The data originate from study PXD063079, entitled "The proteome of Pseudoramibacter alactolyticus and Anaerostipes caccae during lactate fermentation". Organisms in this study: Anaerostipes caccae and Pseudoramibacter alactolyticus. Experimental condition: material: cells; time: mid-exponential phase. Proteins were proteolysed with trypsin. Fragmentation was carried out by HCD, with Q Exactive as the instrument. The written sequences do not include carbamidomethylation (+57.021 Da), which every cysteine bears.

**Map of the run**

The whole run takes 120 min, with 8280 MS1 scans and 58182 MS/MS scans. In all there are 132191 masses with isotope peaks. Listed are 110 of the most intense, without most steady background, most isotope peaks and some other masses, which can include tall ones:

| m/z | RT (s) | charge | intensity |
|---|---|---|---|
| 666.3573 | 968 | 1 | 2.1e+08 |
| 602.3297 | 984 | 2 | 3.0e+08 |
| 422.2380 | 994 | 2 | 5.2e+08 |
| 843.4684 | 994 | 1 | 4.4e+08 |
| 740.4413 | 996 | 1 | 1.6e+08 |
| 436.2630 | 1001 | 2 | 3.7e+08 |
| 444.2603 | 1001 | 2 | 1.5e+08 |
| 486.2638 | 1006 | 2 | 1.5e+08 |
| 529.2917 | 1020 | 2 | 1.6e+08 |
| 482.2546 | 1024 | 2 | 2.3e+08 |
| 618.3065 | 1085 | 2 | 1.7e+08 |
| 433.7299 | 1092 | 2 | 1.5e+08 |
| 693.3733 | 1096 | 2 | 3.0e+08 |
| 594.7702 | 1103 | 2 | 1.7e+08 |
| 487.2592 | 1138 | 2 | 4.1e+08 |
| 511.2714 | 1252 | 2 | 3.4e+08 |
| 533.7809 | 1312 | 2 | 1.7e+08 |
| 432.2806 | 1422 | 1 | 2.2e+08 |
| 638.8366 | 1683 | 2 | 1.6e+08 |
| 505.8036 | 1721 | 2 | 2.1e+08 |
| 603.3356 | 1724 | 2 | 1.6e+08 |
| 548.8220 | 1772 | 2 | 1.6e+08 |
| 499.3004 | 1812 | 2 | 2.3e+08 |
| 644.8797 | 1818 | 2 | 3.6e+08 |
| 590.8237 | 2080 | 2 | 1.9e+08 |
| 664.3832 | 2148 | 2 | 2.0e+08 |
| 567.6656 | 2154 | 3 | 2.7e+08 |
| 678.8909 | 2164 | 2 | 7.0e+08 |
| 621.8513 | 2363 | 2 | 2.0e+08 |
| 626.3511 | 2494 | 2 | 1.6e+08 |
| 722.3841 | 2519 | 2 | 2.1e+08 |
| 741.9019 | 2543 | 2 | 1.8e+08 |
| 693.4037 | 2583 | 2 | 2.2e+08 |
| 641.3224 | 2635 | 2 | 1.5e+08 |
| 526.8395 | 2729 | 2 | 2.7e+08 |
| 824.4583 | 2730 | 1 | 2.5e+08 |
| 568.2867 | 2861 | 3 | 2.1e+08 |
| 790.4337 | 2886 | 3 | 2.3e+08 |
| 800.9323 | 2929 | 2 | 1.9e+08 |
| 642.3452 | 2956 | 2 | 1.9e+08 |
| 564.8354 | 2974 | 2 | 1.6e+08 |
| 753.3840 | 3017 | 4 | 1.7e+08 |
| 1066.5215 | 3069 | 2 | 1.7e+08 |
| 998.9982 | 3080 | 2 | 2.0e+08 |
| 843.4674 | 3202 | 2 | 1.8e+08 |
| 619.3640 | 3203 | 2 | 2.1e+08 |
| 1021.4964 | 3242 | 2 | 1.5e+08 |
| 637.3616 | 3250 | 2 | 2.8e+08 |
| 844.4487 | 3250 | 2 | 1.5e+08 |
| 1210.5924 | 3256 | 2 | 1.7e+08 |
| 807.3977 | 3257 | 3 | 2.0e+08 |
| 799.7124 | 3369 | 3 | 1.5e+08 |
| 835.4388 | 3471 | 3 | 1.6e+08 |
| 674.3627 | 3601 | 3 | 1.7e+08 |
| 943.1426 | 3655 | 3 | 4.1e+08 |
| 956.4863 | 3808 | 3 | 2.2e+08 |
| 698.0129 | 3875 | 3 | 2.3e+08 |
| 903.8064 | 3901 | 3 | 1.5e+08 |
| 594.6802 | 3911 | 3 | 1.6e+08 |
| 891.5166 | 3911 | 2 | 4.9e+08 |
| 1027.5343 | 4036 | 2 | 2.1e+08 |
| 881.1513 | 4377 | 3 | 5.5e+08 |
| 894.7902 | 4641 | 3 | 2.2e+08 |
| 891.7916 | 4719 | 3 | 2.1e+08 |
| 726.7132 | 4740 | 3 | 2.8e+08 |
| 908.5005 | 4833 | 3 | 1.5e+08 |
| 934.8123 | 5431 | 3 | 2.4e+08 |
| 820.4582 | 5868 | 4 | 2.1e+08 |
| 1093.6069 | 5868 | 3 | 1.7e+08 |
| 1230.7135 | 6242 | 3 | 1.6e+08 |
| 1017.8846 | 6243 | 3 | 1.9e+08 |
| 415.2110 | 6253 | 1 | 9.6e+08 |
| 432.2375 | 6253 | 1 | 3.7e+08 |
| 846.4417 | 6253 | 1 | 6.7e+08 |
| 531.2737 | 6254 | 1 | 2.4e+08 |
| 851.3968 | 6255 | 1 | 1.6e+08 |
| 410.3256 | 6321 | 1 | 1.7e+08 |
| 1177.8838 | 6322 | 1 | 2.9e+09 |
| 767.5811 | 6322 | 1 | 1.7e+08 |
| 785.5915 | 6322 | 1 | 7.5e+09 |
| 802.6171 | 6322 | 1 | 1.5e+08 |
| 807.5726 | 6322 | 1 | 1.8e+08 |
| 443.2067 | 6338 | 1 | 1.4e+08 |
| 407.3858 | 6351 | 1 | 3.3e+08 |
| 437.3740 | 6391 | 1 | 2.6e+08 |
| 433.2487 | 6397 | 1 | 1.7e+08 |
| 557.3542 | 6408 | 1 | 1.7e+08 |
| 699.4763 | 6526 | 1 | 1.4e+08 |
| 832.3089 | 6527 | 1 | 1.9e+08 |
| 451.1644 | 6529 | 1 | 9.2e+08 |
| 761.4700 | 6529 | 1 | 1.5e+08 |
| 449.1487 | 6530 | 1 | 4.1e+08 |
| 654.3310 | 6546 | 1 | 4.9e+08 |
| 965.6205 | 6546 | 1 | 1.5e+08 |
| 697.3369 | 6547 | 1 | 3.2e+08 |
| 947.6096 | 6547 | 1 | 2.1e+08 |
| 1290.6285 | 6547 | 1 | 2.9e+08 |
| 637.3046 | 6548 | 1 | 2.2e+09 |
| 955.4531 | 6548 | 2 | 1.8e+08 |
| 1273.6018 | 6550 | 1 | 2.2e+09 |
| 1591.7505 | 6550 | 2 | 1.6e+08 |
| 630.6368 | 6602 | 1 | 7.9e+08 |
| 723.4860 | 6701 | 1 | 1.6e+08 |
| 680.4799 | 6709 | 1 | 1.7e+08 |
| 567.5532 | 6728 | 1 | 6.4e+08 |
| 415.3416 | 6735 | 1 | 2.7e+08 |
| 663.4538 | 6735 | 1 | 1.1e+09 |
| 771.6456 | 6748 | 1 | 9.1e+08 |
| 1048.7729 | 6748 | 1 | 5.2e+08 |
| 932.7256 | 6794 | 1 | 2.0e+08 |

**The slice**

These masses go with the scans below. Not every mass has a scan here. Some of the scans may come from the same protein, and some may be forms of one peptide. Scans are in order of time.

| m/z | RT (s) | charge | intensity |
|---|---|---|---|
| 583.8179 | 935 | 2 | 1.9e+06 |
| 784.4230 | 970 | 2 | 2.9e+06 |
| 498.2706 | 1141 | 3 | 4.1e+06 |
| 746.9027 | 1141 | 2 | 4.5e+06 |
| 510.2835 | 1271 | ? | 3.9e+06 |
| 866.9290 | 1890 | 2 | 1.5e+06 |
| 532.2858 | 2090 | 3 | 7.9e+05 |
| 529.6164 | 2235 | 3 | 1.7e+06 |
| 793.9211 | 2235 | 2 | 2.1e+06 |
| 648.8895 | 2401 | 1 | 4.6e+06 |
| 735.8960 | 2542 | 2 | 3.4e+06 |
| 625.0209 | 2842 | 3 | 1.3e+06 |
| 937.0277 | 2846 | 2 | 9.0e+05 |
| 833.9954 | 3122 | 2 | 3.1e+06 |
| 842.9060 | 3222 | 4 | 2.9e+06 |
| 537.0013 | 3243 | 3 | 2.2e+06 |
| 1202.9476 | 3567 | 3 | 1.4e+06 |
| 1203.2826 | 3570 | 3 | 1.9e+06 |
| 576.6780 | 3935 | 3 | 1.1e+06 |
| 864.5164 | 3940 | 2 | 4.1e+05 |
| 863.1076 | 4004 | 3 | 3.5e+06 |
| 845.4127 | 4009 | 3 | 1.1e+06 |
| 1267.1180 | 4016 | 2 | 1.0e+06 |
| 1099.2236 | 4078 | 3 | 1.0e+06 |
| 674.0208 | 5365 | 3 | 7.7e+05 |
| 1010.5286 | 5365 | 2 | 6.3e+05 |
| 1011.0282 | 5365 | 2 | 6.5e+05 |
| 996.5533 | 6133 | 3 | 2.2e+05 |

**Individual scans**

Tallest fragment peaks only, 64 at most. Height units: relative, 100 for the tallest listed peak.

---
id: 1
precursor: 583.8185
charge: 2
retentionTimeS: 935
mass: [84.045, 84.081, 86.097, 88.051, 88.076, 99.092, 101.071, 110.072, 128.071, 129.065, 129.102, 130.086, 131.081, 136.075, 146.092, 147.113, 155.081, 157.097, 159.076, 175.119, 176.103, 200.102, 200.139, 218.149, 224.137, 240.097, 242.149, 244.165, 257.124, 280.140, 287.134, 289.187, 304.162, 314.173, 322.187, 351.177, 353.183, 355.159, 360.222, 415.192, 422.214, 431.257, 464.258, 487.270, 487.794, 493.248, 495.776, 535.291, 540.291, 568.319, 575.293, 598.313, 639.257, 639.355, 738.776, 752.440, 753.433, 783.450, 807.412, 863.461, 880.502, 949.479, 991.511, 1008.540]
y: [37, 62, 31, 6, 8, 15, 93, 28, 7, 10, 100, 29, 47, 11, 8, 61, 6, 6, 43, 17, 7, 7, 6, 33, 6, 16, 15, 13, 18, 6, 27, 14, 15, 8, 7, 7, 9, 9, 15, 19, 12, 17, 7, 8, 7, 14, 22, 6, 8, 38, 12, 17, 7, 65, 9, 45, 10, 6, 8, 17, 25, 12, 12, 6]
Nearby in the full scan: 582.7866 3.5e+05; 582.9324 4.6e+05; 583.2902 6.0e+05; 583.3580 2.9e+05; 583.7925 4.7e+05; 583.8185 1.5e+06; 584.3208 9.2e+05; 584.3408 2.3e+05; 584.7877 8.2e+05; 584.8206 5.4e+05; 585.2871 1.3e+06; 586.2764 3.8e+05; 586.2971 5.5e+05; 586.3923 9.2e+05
Hits:
1) SAQQLAHAAAAK (99%)
What each peak is:
mz,ion
129.102,y1-H2O
101.071,imm(Q)
639.355,y7
84.081,imm(K-NH3)
147.113,y1
131.081,a2
752.440,y8
159.076,b2
568.319,y6
84.045,imm(Q-NH3)
218.149,y2
86.097,imm(L/I)
130.086,y1-NH3
110.072,imm(H)
287.134,b3
880.502,y9
415.192,b4
257.124,internal-QQ
431.257,y5
863.461,y9-NH3
360.222,y4
242.149,internal-QL
289.187,y3
949.479,b10
575.293,prec-NH3^2+
807.412,b8
540.291,y11^2+
351.177,internal-AHAA
200.102,internal-AQ
322.187,internal-LAH
1008.540,y10
200.139,y2-H2O
280.140,internal-AHA

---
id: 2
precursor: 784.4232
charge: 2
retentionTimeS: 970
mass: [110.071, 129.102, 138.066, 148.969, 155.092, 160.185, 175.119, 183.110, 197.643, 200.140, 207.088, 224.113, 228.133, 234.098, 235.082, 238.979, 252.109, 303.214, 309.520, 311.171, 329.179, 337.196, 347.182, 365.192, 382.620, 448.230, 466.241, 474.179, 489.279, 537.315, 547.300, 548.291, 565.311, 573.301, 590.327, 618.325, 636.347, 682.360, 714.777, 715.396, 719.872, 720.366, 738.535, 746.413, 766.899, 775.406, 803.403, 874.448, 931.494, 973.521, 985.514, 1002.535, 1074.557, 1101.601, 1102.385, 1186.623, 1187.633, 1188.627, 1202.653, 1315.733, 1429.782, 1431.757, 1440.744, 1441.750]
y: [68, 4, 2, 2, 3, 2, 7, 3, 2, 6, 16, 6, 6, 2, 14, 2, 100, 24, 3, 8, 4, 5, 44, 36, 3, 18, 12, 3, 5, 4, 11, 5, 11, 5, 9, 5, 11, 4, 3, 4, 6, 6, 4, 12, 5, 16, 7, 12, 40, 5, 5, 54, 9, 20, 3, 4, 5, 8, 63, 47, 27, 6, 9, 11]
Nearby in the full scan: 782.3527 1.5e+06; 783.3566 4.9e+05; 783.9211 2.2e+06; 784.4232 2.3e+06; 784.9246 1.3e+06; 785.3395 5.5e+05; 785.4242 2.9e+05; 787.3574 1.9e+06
Hits:
1) HNITVAGQGVTADRK picked at isotope +1 (99%)
What each peak is:
mz,ion
252.109,b2
110.071,imm(H)
1202.653,y12
1002.535,y10
1315.733,y13
347.182,b7^2+
931.494,y9
365.192,b3
1429.782,y14
303.214,y2
1101.601,y11
448.230,b4-H2O
775.406,prec-NH3^2+
235.082,b2-NH3
466.241,b4
746.413,y7
636.347,b6
565.311,b5
547.300,b5-H2O
590.327,y5
311.171,internal-NIT-H2O
228.133,internal-NI
224.113,a2
200.140,internal-NI-CO
985.514,y10-NH3
489.279,y4
548.291,b5-NH3
337.196,a3
573.301,y5-NH3
537.315,a5
715.396,y14^2+
329.179,internal-NIT
129.102,y1-H2O
234.098,b2-H2O

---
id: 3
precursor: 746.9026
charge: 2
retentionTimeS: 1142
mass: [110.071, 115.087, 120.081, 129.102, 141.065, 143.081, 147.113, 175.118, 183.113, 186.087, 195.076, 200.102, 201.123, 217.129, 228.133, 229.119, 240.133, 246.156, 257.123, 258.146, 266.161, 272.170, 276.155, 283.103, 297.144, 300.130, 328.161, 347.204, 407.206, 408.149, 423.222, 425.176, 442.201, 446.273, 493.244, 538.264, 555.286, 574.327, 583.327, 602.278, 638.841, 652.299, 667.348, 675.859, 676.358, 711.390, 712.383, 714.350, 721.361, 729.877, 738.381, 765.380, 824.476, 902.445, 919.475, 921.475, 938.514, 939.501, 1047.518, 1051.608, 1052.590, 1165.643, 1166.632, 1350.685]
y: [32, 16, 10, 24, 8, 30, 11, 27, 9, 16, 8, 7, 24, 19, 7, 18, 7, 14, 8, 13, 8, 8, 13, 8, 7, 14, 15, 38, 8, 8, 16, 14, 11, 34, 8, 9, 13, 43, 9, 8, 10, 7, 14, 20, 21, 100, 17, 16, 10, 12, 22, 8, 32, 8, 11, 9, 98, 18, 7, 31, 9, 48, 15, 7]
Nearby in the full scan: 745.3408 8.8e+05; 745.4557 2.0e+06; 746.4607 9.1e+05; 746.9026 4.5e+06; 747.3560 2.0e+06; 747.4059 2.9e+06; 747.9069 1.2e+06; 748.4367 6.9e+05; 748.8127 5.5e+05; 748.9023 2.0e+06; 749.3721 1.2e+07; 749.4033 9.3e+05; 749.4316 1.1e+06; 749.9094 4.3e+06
Hits:
1) AAGQNLNLHQVTAR (99%)
What each peak is:
mz,ion
711.390,y6
938.514,y8
1165.643,y10
574.327,y5
347.204,y3
446.273,y4
110.071,imm(H)
824.476,y7
1051.608,y9
143.081,b2
175.118,y1
201.123,internal-VT
738.381,prec-NH3^2+
676.358,y12^2+ iso1
675.859,y12^2+
186.087,internal-GQ
115.087,a2
328.161,b4
425.176,b5-NH3
246.156,y2
300.130,internal-GQN
667.348,y12-NH3^2+
555.286,b6
442.201,b5
919.475,b9
638.841,y11-NH3^2+
921.475,y8-NH3
183.113,internal-VT-H2O
538.264,b6-NH3
583.327,y10^2+
765.380,b8-NH3
902.445,b9-NH3
257.123,internal-AGQ
1047.518,b10
200.102,b3
228.133,internal-NL
652.299,b7-NH3

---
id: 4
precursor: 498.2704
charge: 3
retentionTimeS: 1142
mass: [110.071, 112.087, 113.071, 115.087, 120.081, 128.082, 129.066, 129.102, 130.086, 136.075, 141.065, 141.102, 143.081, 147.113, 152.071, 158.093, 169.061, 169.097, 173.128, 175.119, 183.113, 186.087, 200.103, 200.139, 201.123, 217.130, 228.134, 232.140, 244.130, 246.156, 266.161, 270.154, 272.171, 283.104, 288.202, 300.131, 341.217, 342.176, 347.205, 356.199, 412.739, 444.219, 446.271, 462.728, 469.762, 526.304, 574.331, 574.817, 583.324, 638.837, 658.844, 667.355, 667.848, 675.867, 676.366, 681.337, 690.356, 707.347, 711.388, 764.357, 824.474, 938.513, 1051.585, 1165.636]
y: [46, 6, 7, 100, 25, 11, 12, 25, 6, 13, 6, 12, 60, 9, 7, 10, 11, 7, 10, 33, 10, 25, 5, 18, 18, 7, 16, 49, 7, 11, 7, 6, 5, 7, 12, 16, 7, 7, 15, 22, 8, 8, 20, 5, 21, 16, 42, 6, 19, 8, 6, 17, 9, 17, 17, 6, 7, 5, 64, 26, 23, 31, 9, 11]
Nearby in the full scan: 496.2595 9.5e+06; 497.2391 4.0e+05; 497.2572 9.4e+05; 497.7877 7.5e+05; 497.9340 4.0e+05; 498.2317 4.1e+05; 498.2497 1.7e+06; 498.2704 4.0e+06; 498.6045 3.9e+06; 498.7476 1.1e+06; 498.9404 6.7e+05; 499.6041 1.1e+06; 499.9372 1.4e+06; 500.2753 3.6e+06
Same neutral mass as scan 3, in a different charge state and at about the same time. Recurring here: that scan's y4, y5, y6, y7, y8, y10, y10^2+ and y12^2+.
Hits:
1) AAGQNLNLHQVTAR (99%)
What each peak is:
mz,ion
115.087,a2
711.388,y6
143.081,b2
110.071,imm(H)
574.331,y5
175.119,y1
938.513,y8
186.087,internal-GQ
824.474,y7
356.199,y6^2+
469.762,y8^2+
446.271,y4
583.324,y10^2+
201.123,internal-VT
200.139,internal-NL-CO
676.366,y12^2+ iso1
675.867,y12^2+
667.355,y12-NH3^2+
526.304,y9^2+
300.131,internal-GQN
228.134,internal-NL
347.205,y3
129.066,internal-AG
1165.636,y10
246.156,y2
173.128,internal-VT-CO
158.093,y1-NH3
183.113,internal-VT-H2O
638.837,y11-NH3^2+
412.739,y7^2+
342.176,internal-NLN
341.217,internal-LNL
112.087,imm(R-NH3)
574.817,y10-NH3^2+
200.103,b3

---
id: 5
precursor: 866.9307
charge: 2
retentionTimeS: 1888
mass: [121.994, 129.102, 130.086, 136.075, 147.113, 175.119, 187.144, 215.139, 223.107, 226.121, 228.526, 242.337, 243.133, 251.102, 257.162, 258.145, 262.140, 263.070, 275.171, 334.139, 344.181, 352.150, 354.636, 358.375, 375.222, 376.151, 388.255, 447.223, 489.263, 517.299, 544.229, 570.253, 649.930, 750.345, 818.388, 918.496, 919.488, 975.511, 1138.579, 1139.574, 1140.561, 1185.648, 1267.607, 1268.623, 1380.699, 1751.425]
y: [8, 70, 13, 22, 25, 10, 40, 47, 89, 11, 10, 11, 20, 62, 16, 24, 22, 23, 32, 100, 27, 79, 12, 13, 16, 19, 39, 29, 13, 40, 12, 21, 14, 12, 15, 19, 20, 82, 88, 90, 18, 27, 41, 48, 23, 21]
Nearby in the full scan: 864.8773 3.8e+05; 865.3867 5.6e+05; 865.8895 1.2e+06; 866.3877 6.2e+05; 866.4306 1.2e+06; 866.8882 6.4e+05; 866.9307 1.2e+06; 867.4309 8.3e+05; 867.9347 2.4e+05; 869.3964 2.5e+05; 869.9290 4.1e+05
Hits:
1) SYTLEYGSNTVEIQK picked at isotope +1 (99%)
What each peak is:
mz,ion
334.139,b3-H2O
1139.574,y10 iso1
223.107,a2
1138.579,y10
975.511,y9
352.150,b3
129.102,y1-H2O
251.102,b2
215.139,internal-TL
1267.607,y11
517.299,y4
187.144,internal-TL-CO
388.255,y3
275.171,y2
447.223,b4-H2O
344.181,internal-TLE
147.113,y1
258.145,y2-NH3
1380.699,y12
136.075,imm(Y)
243.133,internal-LE
918.496,y8
257.162,y2-H2O
130.086,y1-NH3

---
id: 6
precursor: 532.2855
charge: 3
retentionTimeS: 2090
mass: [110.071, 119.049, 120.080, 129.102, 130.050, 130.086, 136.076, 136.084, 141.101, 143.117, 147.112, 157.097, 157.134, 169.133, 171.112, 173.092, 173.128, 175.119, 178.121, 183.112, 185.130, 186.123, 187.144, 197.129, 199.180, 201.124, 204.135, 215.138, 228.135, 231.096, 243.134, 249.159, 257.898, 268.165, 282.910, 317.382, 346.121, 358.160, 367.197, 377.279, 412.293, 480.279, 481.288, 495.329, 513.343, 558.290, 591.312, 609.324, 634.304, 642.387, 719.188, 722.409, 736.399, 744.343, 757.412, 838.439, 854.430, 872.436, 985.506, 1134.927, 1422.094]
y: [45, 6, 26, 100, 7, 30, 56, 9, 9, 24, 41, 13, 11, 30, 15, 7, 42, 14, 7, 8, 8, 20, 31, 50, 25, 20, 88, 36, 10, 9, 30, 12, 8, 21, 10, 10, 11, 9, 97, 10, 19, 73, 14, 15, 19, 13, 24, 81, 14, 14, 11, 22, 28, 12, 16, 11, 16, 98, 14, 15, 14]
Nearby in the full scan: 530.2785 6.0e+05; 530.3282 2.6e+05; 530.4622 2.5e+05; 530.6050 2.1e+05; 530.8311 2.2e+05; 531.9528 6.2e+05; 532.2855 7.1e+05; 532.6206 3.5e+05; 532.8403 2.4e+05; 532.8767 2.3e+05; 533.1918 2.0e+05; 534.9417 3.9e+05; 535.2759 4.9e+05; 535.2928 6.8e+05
Hits:
1) KLGLTEDDLELYGK picked at isotope +1 (99%)
What each peak is:
mz,ion
129.102,y1-H2O
872.436,b8
367.197,y3
204.135,y2
609.324,y5
480.279,y4
136.076,imm(Y)
197.129,internal-LT-H2O
147.112,y1
215.138,internal-LT
187.144,internal-LT-CO
243.134,internal-LE
130.086,y1-NH3
143.117,internal-LG-CO
591.312,y5-H2O
722.409,y6
186.123,y2-H2O
513.343,b5
412.293,b4
854.430,b8-H2O
757.412,b7
171.112,internal-LG
495.329,b5-H2O
642.387,b6
985.506,b9
141.101,b3-H2O^2+
231.096,internal-TE
358.160,internal-DLE

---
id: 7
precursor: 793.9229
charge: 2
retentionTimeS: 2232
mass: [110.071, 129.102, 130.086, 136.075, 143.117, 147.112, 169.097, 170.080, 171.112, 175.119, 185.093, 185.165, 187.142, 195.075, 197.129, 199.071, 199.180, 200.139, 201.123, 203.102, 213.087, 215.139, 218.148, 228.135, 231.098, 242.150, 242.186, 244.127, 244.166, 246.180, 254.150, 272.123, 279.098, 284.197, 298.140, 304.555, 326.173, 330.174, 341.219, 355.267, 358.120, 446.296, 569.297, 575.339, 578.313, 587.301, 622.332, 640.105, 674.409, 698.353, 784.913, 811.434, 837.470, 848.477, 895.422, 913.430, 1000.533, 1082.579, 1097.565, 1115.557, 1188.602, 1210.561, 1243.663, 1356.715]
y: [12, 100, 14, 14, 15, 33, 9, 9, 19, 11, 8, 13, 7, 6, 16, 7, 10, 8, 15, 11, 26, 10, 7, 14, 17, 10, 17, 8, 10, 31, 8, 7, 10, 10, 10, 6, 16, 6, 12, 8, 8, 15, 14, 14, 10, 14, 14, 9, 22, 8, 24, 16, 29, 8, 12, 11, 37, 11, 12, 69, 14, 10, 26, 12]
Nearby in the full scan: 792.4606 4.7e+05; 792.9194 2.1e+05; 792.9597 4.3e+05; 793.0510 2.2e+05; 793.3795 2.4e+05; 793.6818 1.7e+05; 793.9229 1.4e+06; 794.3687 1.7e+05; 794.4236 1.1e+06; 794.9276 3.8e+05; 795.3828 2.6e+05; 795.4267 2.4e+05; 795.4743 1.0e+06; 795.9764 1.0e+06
Hits:
1) ETLKDYYVESLVK (99%)
What each peak is:
mz,ion
129.102,y1-H2O
1115.557,y9
1000.533,y8
147.112,y1
246.180,y2
837.470,y7
1243.663,y10
213.087,b2-H2O
784.913,prec-H2O^2+
674.409,y6
231.098,b2
242.186,internal-LK
326.173,b3-H2O
197.129,internal-TL-H2O
446.296,y4
201.123,internal-SL
130.086,y1-NH3
587.301,b5
569.297,b5-H2O
622.332,y10^2+
575.339,y5
136.075,imm(Y)
895.422,b7-H2O
203.102,a2
913.430,b7
279.098,internal-DY
215.139,internal-TL
1210.561,b10-H2O
244.127,internal-KD
187.142,internal-TL-CO

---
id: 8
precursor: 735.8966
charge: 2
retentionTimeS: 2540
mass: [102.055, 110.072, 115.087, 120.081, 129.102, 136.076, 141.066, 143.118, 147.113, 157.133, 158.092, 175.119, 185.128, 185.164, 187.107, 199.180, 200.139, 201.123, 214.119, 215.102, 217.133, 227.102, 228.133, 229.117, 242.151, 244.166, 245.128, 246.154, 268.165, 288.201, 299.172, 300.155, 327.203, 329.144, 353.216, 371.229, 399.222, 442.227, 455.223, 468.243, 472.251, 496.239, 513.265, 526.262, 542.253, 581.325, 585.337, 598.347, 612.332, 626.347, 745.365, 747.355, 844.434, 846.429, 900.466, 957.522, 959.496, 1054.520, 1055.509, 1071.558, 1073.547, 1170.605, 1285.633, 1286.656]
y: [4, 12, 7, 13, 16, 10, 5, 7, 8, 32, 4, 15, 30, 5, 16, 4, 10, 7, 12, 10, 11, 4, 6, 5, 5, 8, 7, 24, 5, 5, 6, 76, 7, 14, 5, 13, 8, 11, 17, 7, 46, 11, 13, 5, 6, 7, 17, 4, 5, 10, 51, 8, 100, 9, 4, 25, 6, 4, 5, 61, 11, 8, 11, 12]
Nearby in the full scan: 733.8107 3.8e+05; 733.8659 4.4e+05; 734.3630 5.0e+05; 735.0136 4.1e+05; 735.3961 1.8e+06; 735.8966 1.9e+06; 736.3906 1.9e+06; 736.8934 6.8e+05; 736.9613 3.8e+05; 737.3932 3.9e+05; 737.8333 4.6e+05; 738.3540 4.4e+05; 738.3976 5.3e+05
Hits:
1) ALDVNIVCIPEAR picked at isotope +1 (99%)
What each peak is:
mz,ion
844.434,y7
300.155,b3
1071.558,y9
745.365,y6
472.251,y4
157.133,a2
185.128,b2
957.522,y8
246.154,y2
455.223,y4-NH3
585.337,y5
187.107,internal-DV-CO
175.119,y1
329.144,internal-DVN
513.265,b5
371.229,a4
214.119,internal-VN
496.239,b5-NH3
442.227,internal-LDVN
215.102,internal-DV
626.347,b6
200.139,internal-NI-CO
399.222,b4
201.123,internal-LD-CO
327.203,internal-VNI
228.133,internal-NI
229.117,internal-LD
102.055,imm(E)
1054.520,y9-NH3
227.102,internal-PE
158.092,y1-NH3

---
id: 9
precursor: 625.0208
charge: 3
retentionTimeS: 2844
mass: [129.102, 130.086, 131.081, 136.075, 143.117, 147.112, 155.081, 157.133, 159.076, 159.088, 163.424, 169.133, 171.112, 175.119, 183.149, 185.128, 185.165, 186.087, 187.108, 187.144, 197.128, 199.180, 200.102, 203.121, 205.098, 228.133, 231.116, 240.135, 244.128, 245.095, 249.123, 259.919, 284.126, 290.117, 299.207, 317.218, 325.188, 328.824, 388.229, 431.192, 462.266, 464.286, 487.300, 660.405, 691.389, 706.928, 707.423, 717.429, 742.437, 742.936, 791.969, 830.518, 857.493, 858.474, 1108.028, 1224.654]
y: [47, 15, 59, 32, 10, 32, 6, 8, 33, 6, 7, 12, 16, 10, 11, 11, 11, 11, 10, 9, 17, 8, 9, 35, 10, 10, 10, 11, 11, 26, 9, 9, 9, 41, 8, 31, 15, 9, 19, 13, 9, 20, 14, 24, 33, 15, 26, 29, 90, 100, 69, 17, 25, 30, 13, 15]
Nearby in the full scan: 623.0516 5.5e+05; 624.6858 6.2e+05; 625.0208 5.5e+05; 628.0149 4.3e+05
Hits:
1) SAMVALREPSLGPVFGIK picked at isotope +1 (99%)
What each peak is:
mz,ion
742.936,y14^2+ iso1
742.437,y14^2+
791.969,y15^2+
131.081,a2
129.102,y1-H2O
290.117,b3
203.121,internal-MV-CO
159.076,b2
147.112,y1
317.218,y3
717.429,y7
857.493,y16^2+
660.405,y6
464.286,y4
830.518,y8
197.128,internal-PV
171.112,internal-VA
130.086,y1-NH3
706.928,y13^2+
169.133,internal-PV-CO
185.128,internal-AL
143.117,internal-VA-CO
205.098,internal-FG
231.116,internal-MV
299.207,y3-H2O
157.133,internal-AL-CO
155.081,internal-GP

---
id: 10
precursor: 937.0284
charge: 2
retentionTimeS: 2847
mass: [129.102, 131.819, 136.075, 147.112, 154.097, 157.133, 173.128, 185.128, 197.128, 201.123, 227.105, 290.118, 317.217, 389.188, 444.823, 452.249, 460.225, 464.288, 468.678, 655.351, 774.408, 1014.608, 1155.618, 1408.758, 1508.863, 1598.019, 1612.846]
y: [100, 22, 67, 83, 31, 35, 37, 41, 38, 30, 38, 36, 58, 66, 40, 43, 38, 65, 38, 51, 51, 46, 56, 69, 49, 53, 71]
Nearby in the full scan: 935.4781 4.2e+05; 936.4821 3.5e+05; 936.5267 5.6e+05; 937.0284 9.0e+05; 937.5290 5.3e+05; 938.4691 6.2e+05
Hits:
1) SAMVALREPSLGPVFGIK picked at isotope +1 (99%)
What each peak is:
mz,ion
129.102,y1-H2O
147.112,y1
1612.846,b16
1408.758,b14
389.188,b4
464.288,y4
317.217,y3
1155.618,b11
655.351,b13^2+
1014.608,y10
452.249,internal-PSLGP
185.128,internal-AL
197.128,internal-PV
460.225,b5
227.105,internal-EP
173.128,internal-SL-CO
290.118,b3
157.133,internal-AL-CO
201.123,internal-SL

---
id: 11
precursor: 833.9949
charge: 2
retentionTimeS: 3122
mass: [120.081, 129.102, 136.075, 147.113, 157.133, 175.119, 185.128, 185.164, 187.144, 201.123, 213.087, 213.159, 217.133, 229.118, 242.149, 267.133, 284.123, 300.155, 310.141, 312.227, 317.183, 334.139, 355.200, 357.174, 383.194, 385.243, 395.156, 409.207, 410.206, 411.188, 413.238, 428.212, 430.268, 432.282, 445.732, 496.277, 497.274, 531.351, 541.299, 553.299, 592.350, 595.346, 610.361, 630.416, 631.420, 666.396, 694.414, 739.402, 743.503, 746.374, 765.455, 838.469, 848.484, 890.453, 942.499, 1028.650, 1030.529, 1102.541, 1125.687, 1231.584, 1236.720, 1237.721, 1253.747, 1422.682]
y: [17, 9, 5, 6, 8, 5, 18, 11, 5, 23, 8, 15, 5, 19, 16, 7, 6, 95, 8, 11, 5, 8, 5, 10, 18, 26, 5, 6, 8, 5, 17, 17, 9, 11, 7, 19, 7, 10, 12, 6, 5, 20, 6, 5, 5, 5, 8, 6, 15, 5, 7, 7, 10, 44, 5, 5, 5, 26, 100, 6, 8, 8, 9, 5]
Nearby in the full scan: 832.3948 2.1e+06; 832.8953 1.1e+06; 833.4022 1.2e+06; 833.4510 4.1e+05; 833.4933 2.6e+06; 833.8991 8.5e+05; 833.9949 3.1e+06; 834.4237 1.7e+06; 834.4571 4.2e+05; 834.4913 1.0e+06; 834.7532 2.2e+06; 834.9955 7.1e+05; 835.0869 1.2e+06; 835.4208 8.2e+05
Hits:
1) LADLQPDAVIVVATIK picked at isotope +1 (99%)
What each peak is:
mz,ion
1125.687,y11
300.155,b3
385.243,a4
595.346,internal-PDAVIV
496.277,internal-PDAVI
185.128,b2
383.194,internal-PDAV
428.212,internal-ADLQ
413.238,b4
743.503,y7
541.299,b5
432.282,y4
312.227,internal-VIV
357.174,internal-DLQ
531.351,y5
1253.747,y12
129.102,y1-H2O
1237.721,y12-NH3 iso1
1236.720,y12-NH3
157.133,a2
284.123,internal-PDA
147.113,y1
631.420,y6 iso1
630.416,y6

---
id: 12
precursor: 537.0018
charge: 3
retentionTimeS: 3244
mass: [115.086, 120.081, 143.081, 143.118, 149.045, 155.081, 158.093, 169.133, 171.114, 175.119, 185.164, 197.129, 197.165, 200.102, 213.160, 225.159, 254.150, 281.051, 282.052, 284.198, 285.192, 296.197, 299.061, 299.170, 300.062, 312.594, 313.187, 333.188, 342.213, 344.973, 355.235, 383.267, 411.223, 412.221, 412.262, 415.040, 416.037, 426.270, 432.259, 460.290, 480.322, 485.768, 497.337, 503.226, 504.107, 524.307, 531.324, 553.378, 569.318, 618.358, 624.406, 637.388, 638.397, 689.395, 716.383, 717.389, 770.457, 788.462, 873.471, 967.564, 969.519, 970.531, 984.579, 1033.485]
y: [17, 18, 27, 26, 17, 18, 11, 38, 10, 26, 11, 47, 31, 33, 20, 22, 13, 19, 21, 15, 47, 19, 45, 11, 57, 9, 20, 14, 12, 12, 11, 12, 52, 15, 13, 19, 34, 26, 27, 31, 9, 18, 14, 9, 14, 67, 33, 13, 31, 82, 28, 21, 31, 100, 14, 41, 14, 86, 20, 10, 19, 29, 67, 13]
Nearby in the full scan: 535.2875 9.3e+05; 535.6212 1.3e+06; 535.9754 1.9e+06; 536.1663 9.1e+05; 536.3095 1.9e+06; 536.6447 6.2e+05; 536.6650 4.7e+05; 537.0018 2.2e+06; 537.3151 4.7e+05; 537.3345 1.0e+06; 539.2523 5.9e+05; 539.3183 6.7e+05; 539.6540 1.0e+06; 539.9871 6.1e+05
Hits:
1) AAGILVVPVVASATLAR picked at isotope +1 (99%)
What each peak is:
mz,ion
689.395,y7
788.462,y8
618.358,y6
984.579,y10
285.192,a4
200.102,b3
531.324,y5
460.290,y4
624.406,b7
143.081,b2
426.270,b5
175.119,y1
313.187,b4
296.197,internal-VVP
115.086,a2
284.198,internal-GIL
770.457,y8-H2O
342.213,y3-NH3
383.267,internal-GILV
158.093,y1-NH3
355.235,internal-AGIL
967.564,y10-NH3

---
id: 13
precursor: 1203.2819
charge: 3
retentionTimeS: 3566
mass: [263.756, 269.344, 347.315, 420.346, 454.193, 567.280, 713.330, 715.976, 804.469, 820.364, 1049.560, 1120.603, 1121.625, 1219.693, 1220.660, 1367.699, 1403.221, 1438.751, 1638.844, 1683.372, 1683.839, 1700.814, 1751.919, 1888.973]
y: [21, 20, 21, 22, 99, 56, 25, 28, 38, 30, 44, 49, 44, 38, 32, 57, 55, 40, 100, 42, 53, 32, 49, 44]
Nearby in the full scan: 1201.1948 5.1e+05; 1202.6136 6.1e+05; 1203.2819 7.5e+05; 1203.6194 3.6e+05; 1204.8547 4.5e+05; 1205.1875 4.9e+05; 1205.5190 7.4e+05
Hits:
1) QIGGDLFAAGQSISADSVHIGGSAFVAGSTVTLTNTR picked at isotope +2 (50%)
2) QIGGDLFAAGQ[+0.9840]SISADSVHIGGSAFVAGSTVTLTNTR picked at isotope +1 (10%)
The 1 Da shift has two readings: isotope or deamidation.
What each peak is (first sequence):
mz,ion
1638.844,y17
454.193,b5-NH3
567.280,b6-NH3
1120.603,y11
1751.919,y18
1049.560,y10
1888.973,y19
804.469,y7
1700.814,b18-NH3

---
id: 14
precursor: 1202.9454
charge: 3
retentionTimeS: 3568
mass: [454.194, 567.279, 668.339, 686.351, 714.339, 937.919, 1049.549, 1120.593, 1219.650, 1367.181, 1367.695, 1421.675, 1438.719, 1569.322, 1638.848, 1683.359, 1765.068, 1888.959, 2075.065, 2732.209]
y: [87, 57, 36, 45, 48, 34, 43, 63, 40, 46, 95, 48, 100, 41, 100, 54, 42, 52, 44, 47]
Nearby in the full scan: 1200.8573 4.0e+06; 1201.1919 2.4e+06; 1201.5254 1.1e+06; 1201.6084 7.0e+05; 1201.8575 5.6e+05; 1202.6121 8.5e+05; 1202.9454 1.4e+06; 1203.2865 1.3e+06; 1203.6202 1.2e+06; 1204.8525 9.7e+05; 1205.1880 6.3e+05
Hits:
1) QIGGDLFAAGQSISADSVHIGGSAFVAGSTVTLTNTR picked at isotope +1 (45%)
2) Q[+0.9840]IGGDLFAAGQSISADSVHIGGSAFVAGSTVTLTNTR (10%)
The 1 Da shift has two readings: isotope or deamidation.
What each peak is (first sequence):
mz,ion
1638.848,y17
454.194,b5-NH3
1120.593,y11
567.279,b6-NH3
1888.959,y19
714.339,b7-NH3
1367.181,y28^2+
2075.065,y21
1049.549,y10
1219.650,y12

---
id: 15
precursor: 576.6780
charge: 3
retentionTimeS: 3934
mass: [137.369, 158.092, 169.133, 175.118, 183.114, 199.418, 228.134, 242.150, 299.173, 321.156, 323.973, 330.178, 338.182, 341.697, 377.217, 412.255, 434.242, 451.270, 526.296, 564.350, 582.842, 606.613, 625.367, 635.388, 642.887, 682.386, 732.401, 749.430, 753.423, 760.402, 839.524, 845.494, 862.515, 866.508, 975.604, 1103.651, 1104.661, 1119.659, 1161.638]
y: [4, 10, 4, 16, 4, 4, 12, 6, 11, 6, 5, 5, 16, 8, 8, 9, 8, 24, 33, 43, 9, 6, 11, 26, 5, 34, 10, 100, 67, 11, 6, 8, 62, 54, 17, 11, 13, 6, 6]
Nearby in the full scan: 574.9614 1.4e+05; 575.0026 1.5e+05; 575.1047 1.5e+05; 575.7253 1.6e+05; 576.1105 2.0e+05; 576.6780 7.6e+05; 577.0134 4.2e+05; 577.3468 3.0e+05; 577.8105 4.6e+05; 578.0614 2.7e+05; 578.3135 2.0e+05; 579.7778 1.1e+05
Hits:
1) KGGSPVVGAILNALLYR (99%)
What each peak is:
mz,ion
749.430,y6
753.423,b9
862.515,y7
866.508,b10
564.350,y4
682.386,b8
526.296,b6
635.388,y5
451.270,y3
975.604,y8
175.118,y1
338.182,y2
1104.661,y10 iso1
228.134,internal-LN
625.367,b7
299.173,internal-LNA
1103.651,y10
732.401,y6-NH3
158.092,y1-NH3
582.842,b13^2+
412.255,internal-AILN
341.697,b8^2+
434.242,y3-NH3
845.494,y7-NH3
377.217,b9^2+
321.156,y2-NH3
242.150,internal-GAI
642.887,y12-NH3^2+
330.178,b4

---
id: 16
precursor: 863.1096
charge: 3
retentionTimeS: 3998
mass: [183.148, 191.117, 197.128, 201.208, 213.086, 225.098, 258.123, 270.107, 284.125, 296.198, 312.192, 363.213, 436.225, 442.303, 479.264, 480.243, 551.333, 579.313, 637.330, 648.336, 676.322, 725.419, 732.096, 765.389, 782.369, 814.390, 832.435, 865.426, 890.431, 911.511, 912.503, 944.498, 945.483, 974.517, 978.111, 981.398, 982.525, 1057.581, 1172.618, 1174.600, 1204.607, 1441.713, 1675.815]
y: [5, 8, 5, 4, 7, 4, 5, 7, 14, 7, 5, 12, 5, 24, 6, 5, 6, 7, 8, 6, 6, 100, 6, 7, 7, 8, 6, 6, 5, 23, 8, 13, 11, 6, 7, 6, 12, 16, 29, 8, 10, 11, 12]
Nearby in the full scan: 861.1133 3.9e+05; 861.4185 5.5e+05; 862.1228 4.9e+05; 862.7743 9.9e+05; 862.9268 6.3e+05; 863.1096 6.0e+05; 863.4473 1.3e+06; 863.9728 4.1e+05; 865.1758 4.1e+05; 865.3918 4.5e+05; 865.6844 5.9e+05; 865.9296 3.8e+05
Hits:
1) AFQFLSHILDPDGYAWPGEPVVK picked at isotope +1 (90%)
What each peak is:
mz,ion
725.419,y7
1172.618,b10
442.303,y4
1057.581,b9
284.125,internal-PGE
944.498,b8
363.213,y7^2+
1675.815,b15
1441.713,b13
191.117,a2
814.390,b7-NH3
213.086,internal-DP
270.107,internal-PDG
579.313,internal-PGEPVV
296.198,internal-PVV
479.264,internal-HILD
480.243,internal-PGEPV
258.123,internal-AW
197.128,internal-PV
225.098,internal-SH

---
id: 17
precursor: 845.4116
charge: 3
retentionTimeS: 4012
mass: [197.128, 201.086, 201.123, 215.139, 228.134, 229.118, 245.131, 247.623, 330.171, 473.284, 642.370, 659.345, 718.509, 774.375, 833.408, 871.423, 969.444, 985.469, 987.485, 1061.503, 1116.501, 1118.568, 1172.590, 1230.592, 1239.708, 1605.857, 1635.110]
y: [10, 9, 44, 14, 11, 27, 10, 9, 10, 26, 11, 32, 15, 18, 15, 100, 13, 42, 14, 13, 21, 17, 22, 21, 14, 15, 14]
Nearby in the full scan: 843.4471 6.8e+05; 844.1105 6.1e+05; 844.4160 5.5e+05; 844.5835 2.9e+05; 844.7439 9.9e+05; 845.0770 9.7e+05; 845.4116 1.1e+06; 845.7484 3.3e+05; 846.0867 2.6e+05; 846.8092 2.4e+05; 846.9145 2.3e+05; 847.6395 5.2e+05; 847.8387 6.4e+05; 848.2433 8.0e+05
Hits:
1) SLTDNPFGLNLMLMNPDADNIAR picked at isotope +2 (80%)
2) SLTDNPFGLN[+0.9840]LMLMNPDADNIAR picked at isotope +1 (5%)
The 1 Da shift has two readings: isotope or deamidation.
What each peak is (first sequence):
mz,ion
871.423,y8
201.123,b2
985.469,y9
659.345,y6
473.284,y4
1172.590,b11
1116.501,y10
774.375,y7
215.139,internal-LT
228.134,internal-LN
245.131,internal-LM
197.128,internal-LT-H2O
330.171,y6^2+

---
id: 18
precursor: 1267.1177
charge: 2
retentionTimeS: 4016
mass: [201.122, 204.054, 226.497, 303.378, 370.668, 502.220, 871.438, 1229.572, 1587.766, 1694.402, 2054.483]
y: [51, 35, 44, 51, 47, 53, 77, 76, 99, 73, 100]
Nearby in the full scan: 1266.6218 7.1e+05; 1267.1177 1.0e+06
Hits:
1) SLTDNPFGLNLMLMNPDADNIAR picked at isotope +1 (55%)
What each peak is:
mz,ion
1587.766,y14
871.438,y8
1229.572,y11
201.122,b2

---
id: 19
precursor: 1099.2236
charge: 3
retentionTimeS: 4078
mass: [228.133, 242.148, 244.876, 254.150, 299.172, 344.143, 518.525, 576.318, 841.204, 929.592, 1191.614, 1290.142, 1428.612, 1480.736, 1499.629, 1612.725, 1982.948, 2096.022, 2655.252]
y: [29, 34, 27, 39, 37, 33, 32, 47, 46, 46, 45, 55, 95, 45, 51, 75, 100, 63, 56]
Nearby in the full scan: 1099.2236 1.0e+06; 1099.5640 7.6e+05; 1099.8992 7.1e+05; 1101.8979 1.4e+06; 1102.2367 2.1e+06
Hits:
1) GVAAAYALGAAGVQLGTVLLASEECPIHEHYK (90%)
What each peak is:
mz,ion
1982.948,y17
1428.612,y11
1612.725,y13
2096.022,y18
1290.142,y24^2+
1499.629,y12
299.172,b4
242.148,internal-QL
228.133,b3

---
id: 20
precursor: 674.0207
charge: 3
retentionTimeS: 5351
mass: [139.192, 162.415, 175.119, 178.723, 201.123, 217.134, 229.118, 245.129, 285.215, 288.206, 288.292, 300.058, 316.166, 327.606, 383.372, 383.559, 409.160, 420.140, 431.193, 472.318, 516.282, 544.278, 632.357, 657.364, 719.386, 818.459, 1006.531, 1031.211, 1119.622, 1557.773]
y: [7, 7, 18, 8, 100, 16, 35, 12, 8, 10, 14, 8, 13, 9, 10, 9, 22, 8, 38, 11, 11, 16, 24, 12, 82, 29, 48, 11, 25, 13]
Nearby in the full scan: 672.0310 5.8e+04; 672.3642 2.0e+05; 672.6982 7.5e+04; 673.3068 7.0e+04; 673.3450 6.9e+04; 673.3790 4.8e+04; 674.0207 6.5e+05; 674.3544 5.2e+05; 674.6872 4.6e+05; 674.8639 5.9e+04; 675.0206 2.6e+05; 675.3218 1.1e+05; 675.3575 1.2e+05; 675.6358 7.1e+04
Hits:
1) DLEPFADILSTVSCALIR (99%)
What each peak is:
mz,ion
201.123,a2
719.386,y6
1006.531,y9
431.193,internal-PFAD
229.118,b2
818.459,y7
1119.622,y10
632.357,y5
175.119,y1
217.134,internal-PF-CO
544.278,internal-PFADI
316.166,internal-PFA
245.129,internal-PF
657.364,internal-PFADIL
472.318,y4
288.206,y2

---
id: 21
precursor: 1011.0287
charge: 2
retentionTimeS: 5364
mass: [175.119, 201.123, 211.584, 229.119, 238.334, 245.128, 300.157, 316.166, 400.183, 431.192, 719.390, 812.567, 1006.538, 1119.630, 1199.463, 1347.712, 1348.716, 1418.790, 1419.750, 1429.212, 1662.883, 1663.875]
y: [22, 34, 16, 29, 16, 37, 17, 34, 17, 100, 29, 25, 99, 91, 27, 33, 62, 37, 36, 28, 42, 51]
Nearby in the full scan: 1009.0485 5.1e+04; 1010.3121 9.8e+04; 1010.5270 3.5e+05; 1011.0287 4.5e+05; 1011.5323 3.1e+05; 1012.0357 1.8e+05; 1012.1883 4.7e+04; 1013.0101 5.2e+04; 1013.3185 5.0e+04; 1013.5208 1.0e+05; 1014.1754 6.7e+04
Hits:
1) DLEPFADILSTVSCALIR picked at isotope +1 (90%)
What each peak is:
mz,ion
431.192,internal-PFAD
1006.538,y9
1119.630,y10
1348.716,y12 iso1
1663.875,y15 iso1
1662.883,y15
245.128,internal-PF
1418.790,y13
316.166,internal-PFA
201.123,a2
1347.712,y12
719.390,y6
229.119,b2
175.119,y1
300.157,internal-ADI

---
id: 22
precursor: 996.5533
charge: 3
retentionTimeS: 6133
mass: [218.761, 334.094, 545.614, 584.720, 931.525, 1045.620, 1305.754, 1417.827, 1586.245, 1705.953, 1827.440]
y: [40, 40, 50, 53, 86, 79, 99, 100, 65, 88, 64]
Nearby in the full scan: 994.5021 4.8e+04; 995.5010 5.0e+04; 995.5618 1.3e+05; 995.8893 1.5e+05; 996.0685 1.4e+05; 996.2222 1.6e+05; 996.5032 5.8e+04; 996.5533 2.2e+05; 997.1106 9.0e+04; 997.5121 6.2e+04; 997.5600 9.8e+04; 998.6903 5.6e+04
Hits:
1) AAIDLVELLGGEVCGALFLIELTDLKGR picked at isotope +2 (60%)
What each peak is:
mz,ion
1417.827,y12
1705.953,y15
931.525,y8

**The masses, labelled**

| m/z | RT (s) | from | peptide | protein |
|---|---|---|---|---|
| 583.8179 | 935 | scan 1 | SAQQLAHAAAAK | Polymer-forming cytoskeletal (E6MIU8) |
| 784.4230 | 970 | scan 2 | HNITVAGQGVTADRK picked at isotope +1 | Polymer-forming cytoskeletal (E6MIU8) |
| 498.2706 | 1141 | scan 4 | AAGQNLNLHQVTAR | Polymer-forming cytoskeletal (E6MIU8) |
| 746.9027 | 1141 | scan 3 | AAGQNLNLHQVTAR | Polymer-forming cytoskeletal (E6MIU8) |
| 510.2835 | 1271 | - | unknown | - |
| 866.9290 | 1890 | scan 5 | SYTLEYGSNTVEIQK picked at isotope +1 | apt |
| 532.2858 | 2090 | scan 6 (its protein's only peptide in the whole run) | KLGLTEDDLELYGK picked at isotope +1 | fhs (rests on one peptide) |
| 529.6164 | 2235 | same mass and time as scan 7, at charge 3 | ETLKDYYVESLVK | apt |
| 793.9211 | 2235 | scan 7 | ETLKDYYVESLVK | apt |
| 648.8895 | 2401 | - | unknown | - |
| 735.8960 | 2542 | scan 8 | ALDVNIVCIPEAR picked at isotope +1 | apt |
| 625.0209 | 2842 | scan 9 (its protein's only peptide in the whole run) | SAMVALREPSLGPVFGIK picked at isotope +1 | fhs (rests on one peptide) |
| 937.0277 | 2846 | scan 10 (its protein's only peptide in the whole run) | SAMVALREPSLGPVFGIK picked at isotope +1 | fhs (rests on one peptide) |
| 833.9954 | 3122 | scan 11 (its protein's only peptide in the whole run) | LADLQPDAVIVVATIK picked at isotope +1 | fhs (rests on one peptide) |
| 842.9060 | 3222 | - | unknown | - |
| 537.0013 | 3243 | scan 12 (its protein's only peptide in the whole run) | AAGILVVPVVASATLAR picked at isotope +1 | Probable nitronate monooxygenase (E6MHX0) (rests on one peptide) |
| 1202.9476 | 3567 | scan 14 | QIGGDLFAAGQSISADSVHIGGSAFVAGSTVTLTNTR picked at isotope +1 (only a guess) | Polymer-forming cytoskeletal (E6MIU8), if the peptide is right |
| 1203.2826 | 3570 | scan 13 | QIGGDLFAAGQSISADSVHIGGSAFVAGSTVTLTNTR picked at isotope +2 (only a guess) | Polymer-forming cytoskeletal (E6MIU8), if the peptide is right |
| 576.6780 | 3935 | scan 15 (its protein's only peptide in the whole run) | KGGSPVVGAILNALLYR | cobH (rests on one peptide) |
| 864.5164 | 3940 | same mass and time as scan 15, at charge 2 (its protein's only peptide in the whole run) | KGGSPVVGAILNALLYR | cobH (rests on one peptide) |
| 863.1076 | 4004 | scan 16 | AFQFLSHILDPDGYAWPGEPVVK picked at isotope +1 | Putative cyclase (E6MET0) |
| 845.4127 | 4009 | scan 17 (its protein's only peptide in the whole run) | SLTDNPFGLNLMLMNPDADNIAR picked at isotope +2 (uncertain) | Probable nitronate monooxygenase (E6MHX0) (rests on one peptide) |
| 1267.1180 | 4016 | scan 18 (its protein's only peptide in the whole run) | SLTDNPFGLNLMLMNPDADNIAR picked at isotope +1 (uncertain) | Probable nitronate monooxygenase (E6MHX0), if the peptide is right (rests on one peptide) |
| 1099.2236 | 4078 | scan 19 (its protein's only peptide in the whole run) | GVAAAYALGAAGVQLGTVLLASEECPIHEHYK | Probable nitronate monooxygenase (E6MHX0) (rests on one peptide) |
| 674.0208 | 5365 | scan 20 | DLEPFADILSTVSCALIR | Putative cyclase (E6MET0) |
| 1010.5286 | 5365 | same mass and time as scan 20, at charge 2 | DLEPFADILSTVSCALIR | Putative cyclase (E6MET0) |
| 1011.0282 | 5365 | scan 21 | DLEPFADILSTVSCALIR picked at isotope +1 | Putative cyclase (E6MET0) |
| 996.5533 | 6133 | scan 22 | AAIDLVELLGGEVCGALFLIELTDLKGR picked at isotope +2 (uncertain) | apt, if the peptide is right |

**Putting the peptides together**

- Scans 1, 2, 3 and 4: 3 peptides of Polymer-forming cytoskeletal (HMP0721_1933, E6MIU8). These scans cover residues 108-136 and 223-234 of its 397 residues. Scans 13 and 14 may belong here too.
- Scans 5, 7 and 8: 3 peptides of Adenine phosphoribosyltransferase (apt, E6MEH9). These scans cover residues 46-58, 91-105 and 157-169 of its 172 residues. Scan 22 may belong here too.
- Scans 6, 9, 10 and 11: 3 peptides of Formate--tetrahydrofolate ligase (fhs, E6MEB0). These scans cover residues 24-37, 89-106 and 319-334 of its 561 residues.
- Scans 12, 17 and 19: 3 peptides of Probable nitronate monooxygenase (HMP0721_1675, E6MHX0). These scans cover residues 59-81, 107-123 and 175-206 of its 311 residues. Scan 18 may belong here too.
- Scans 16, 20 and 21: 2 peptides of Putative cyclase (HMP0721_0502, E6MET0). These scans cover residues 2-24 and 95-112 of its 230 residues.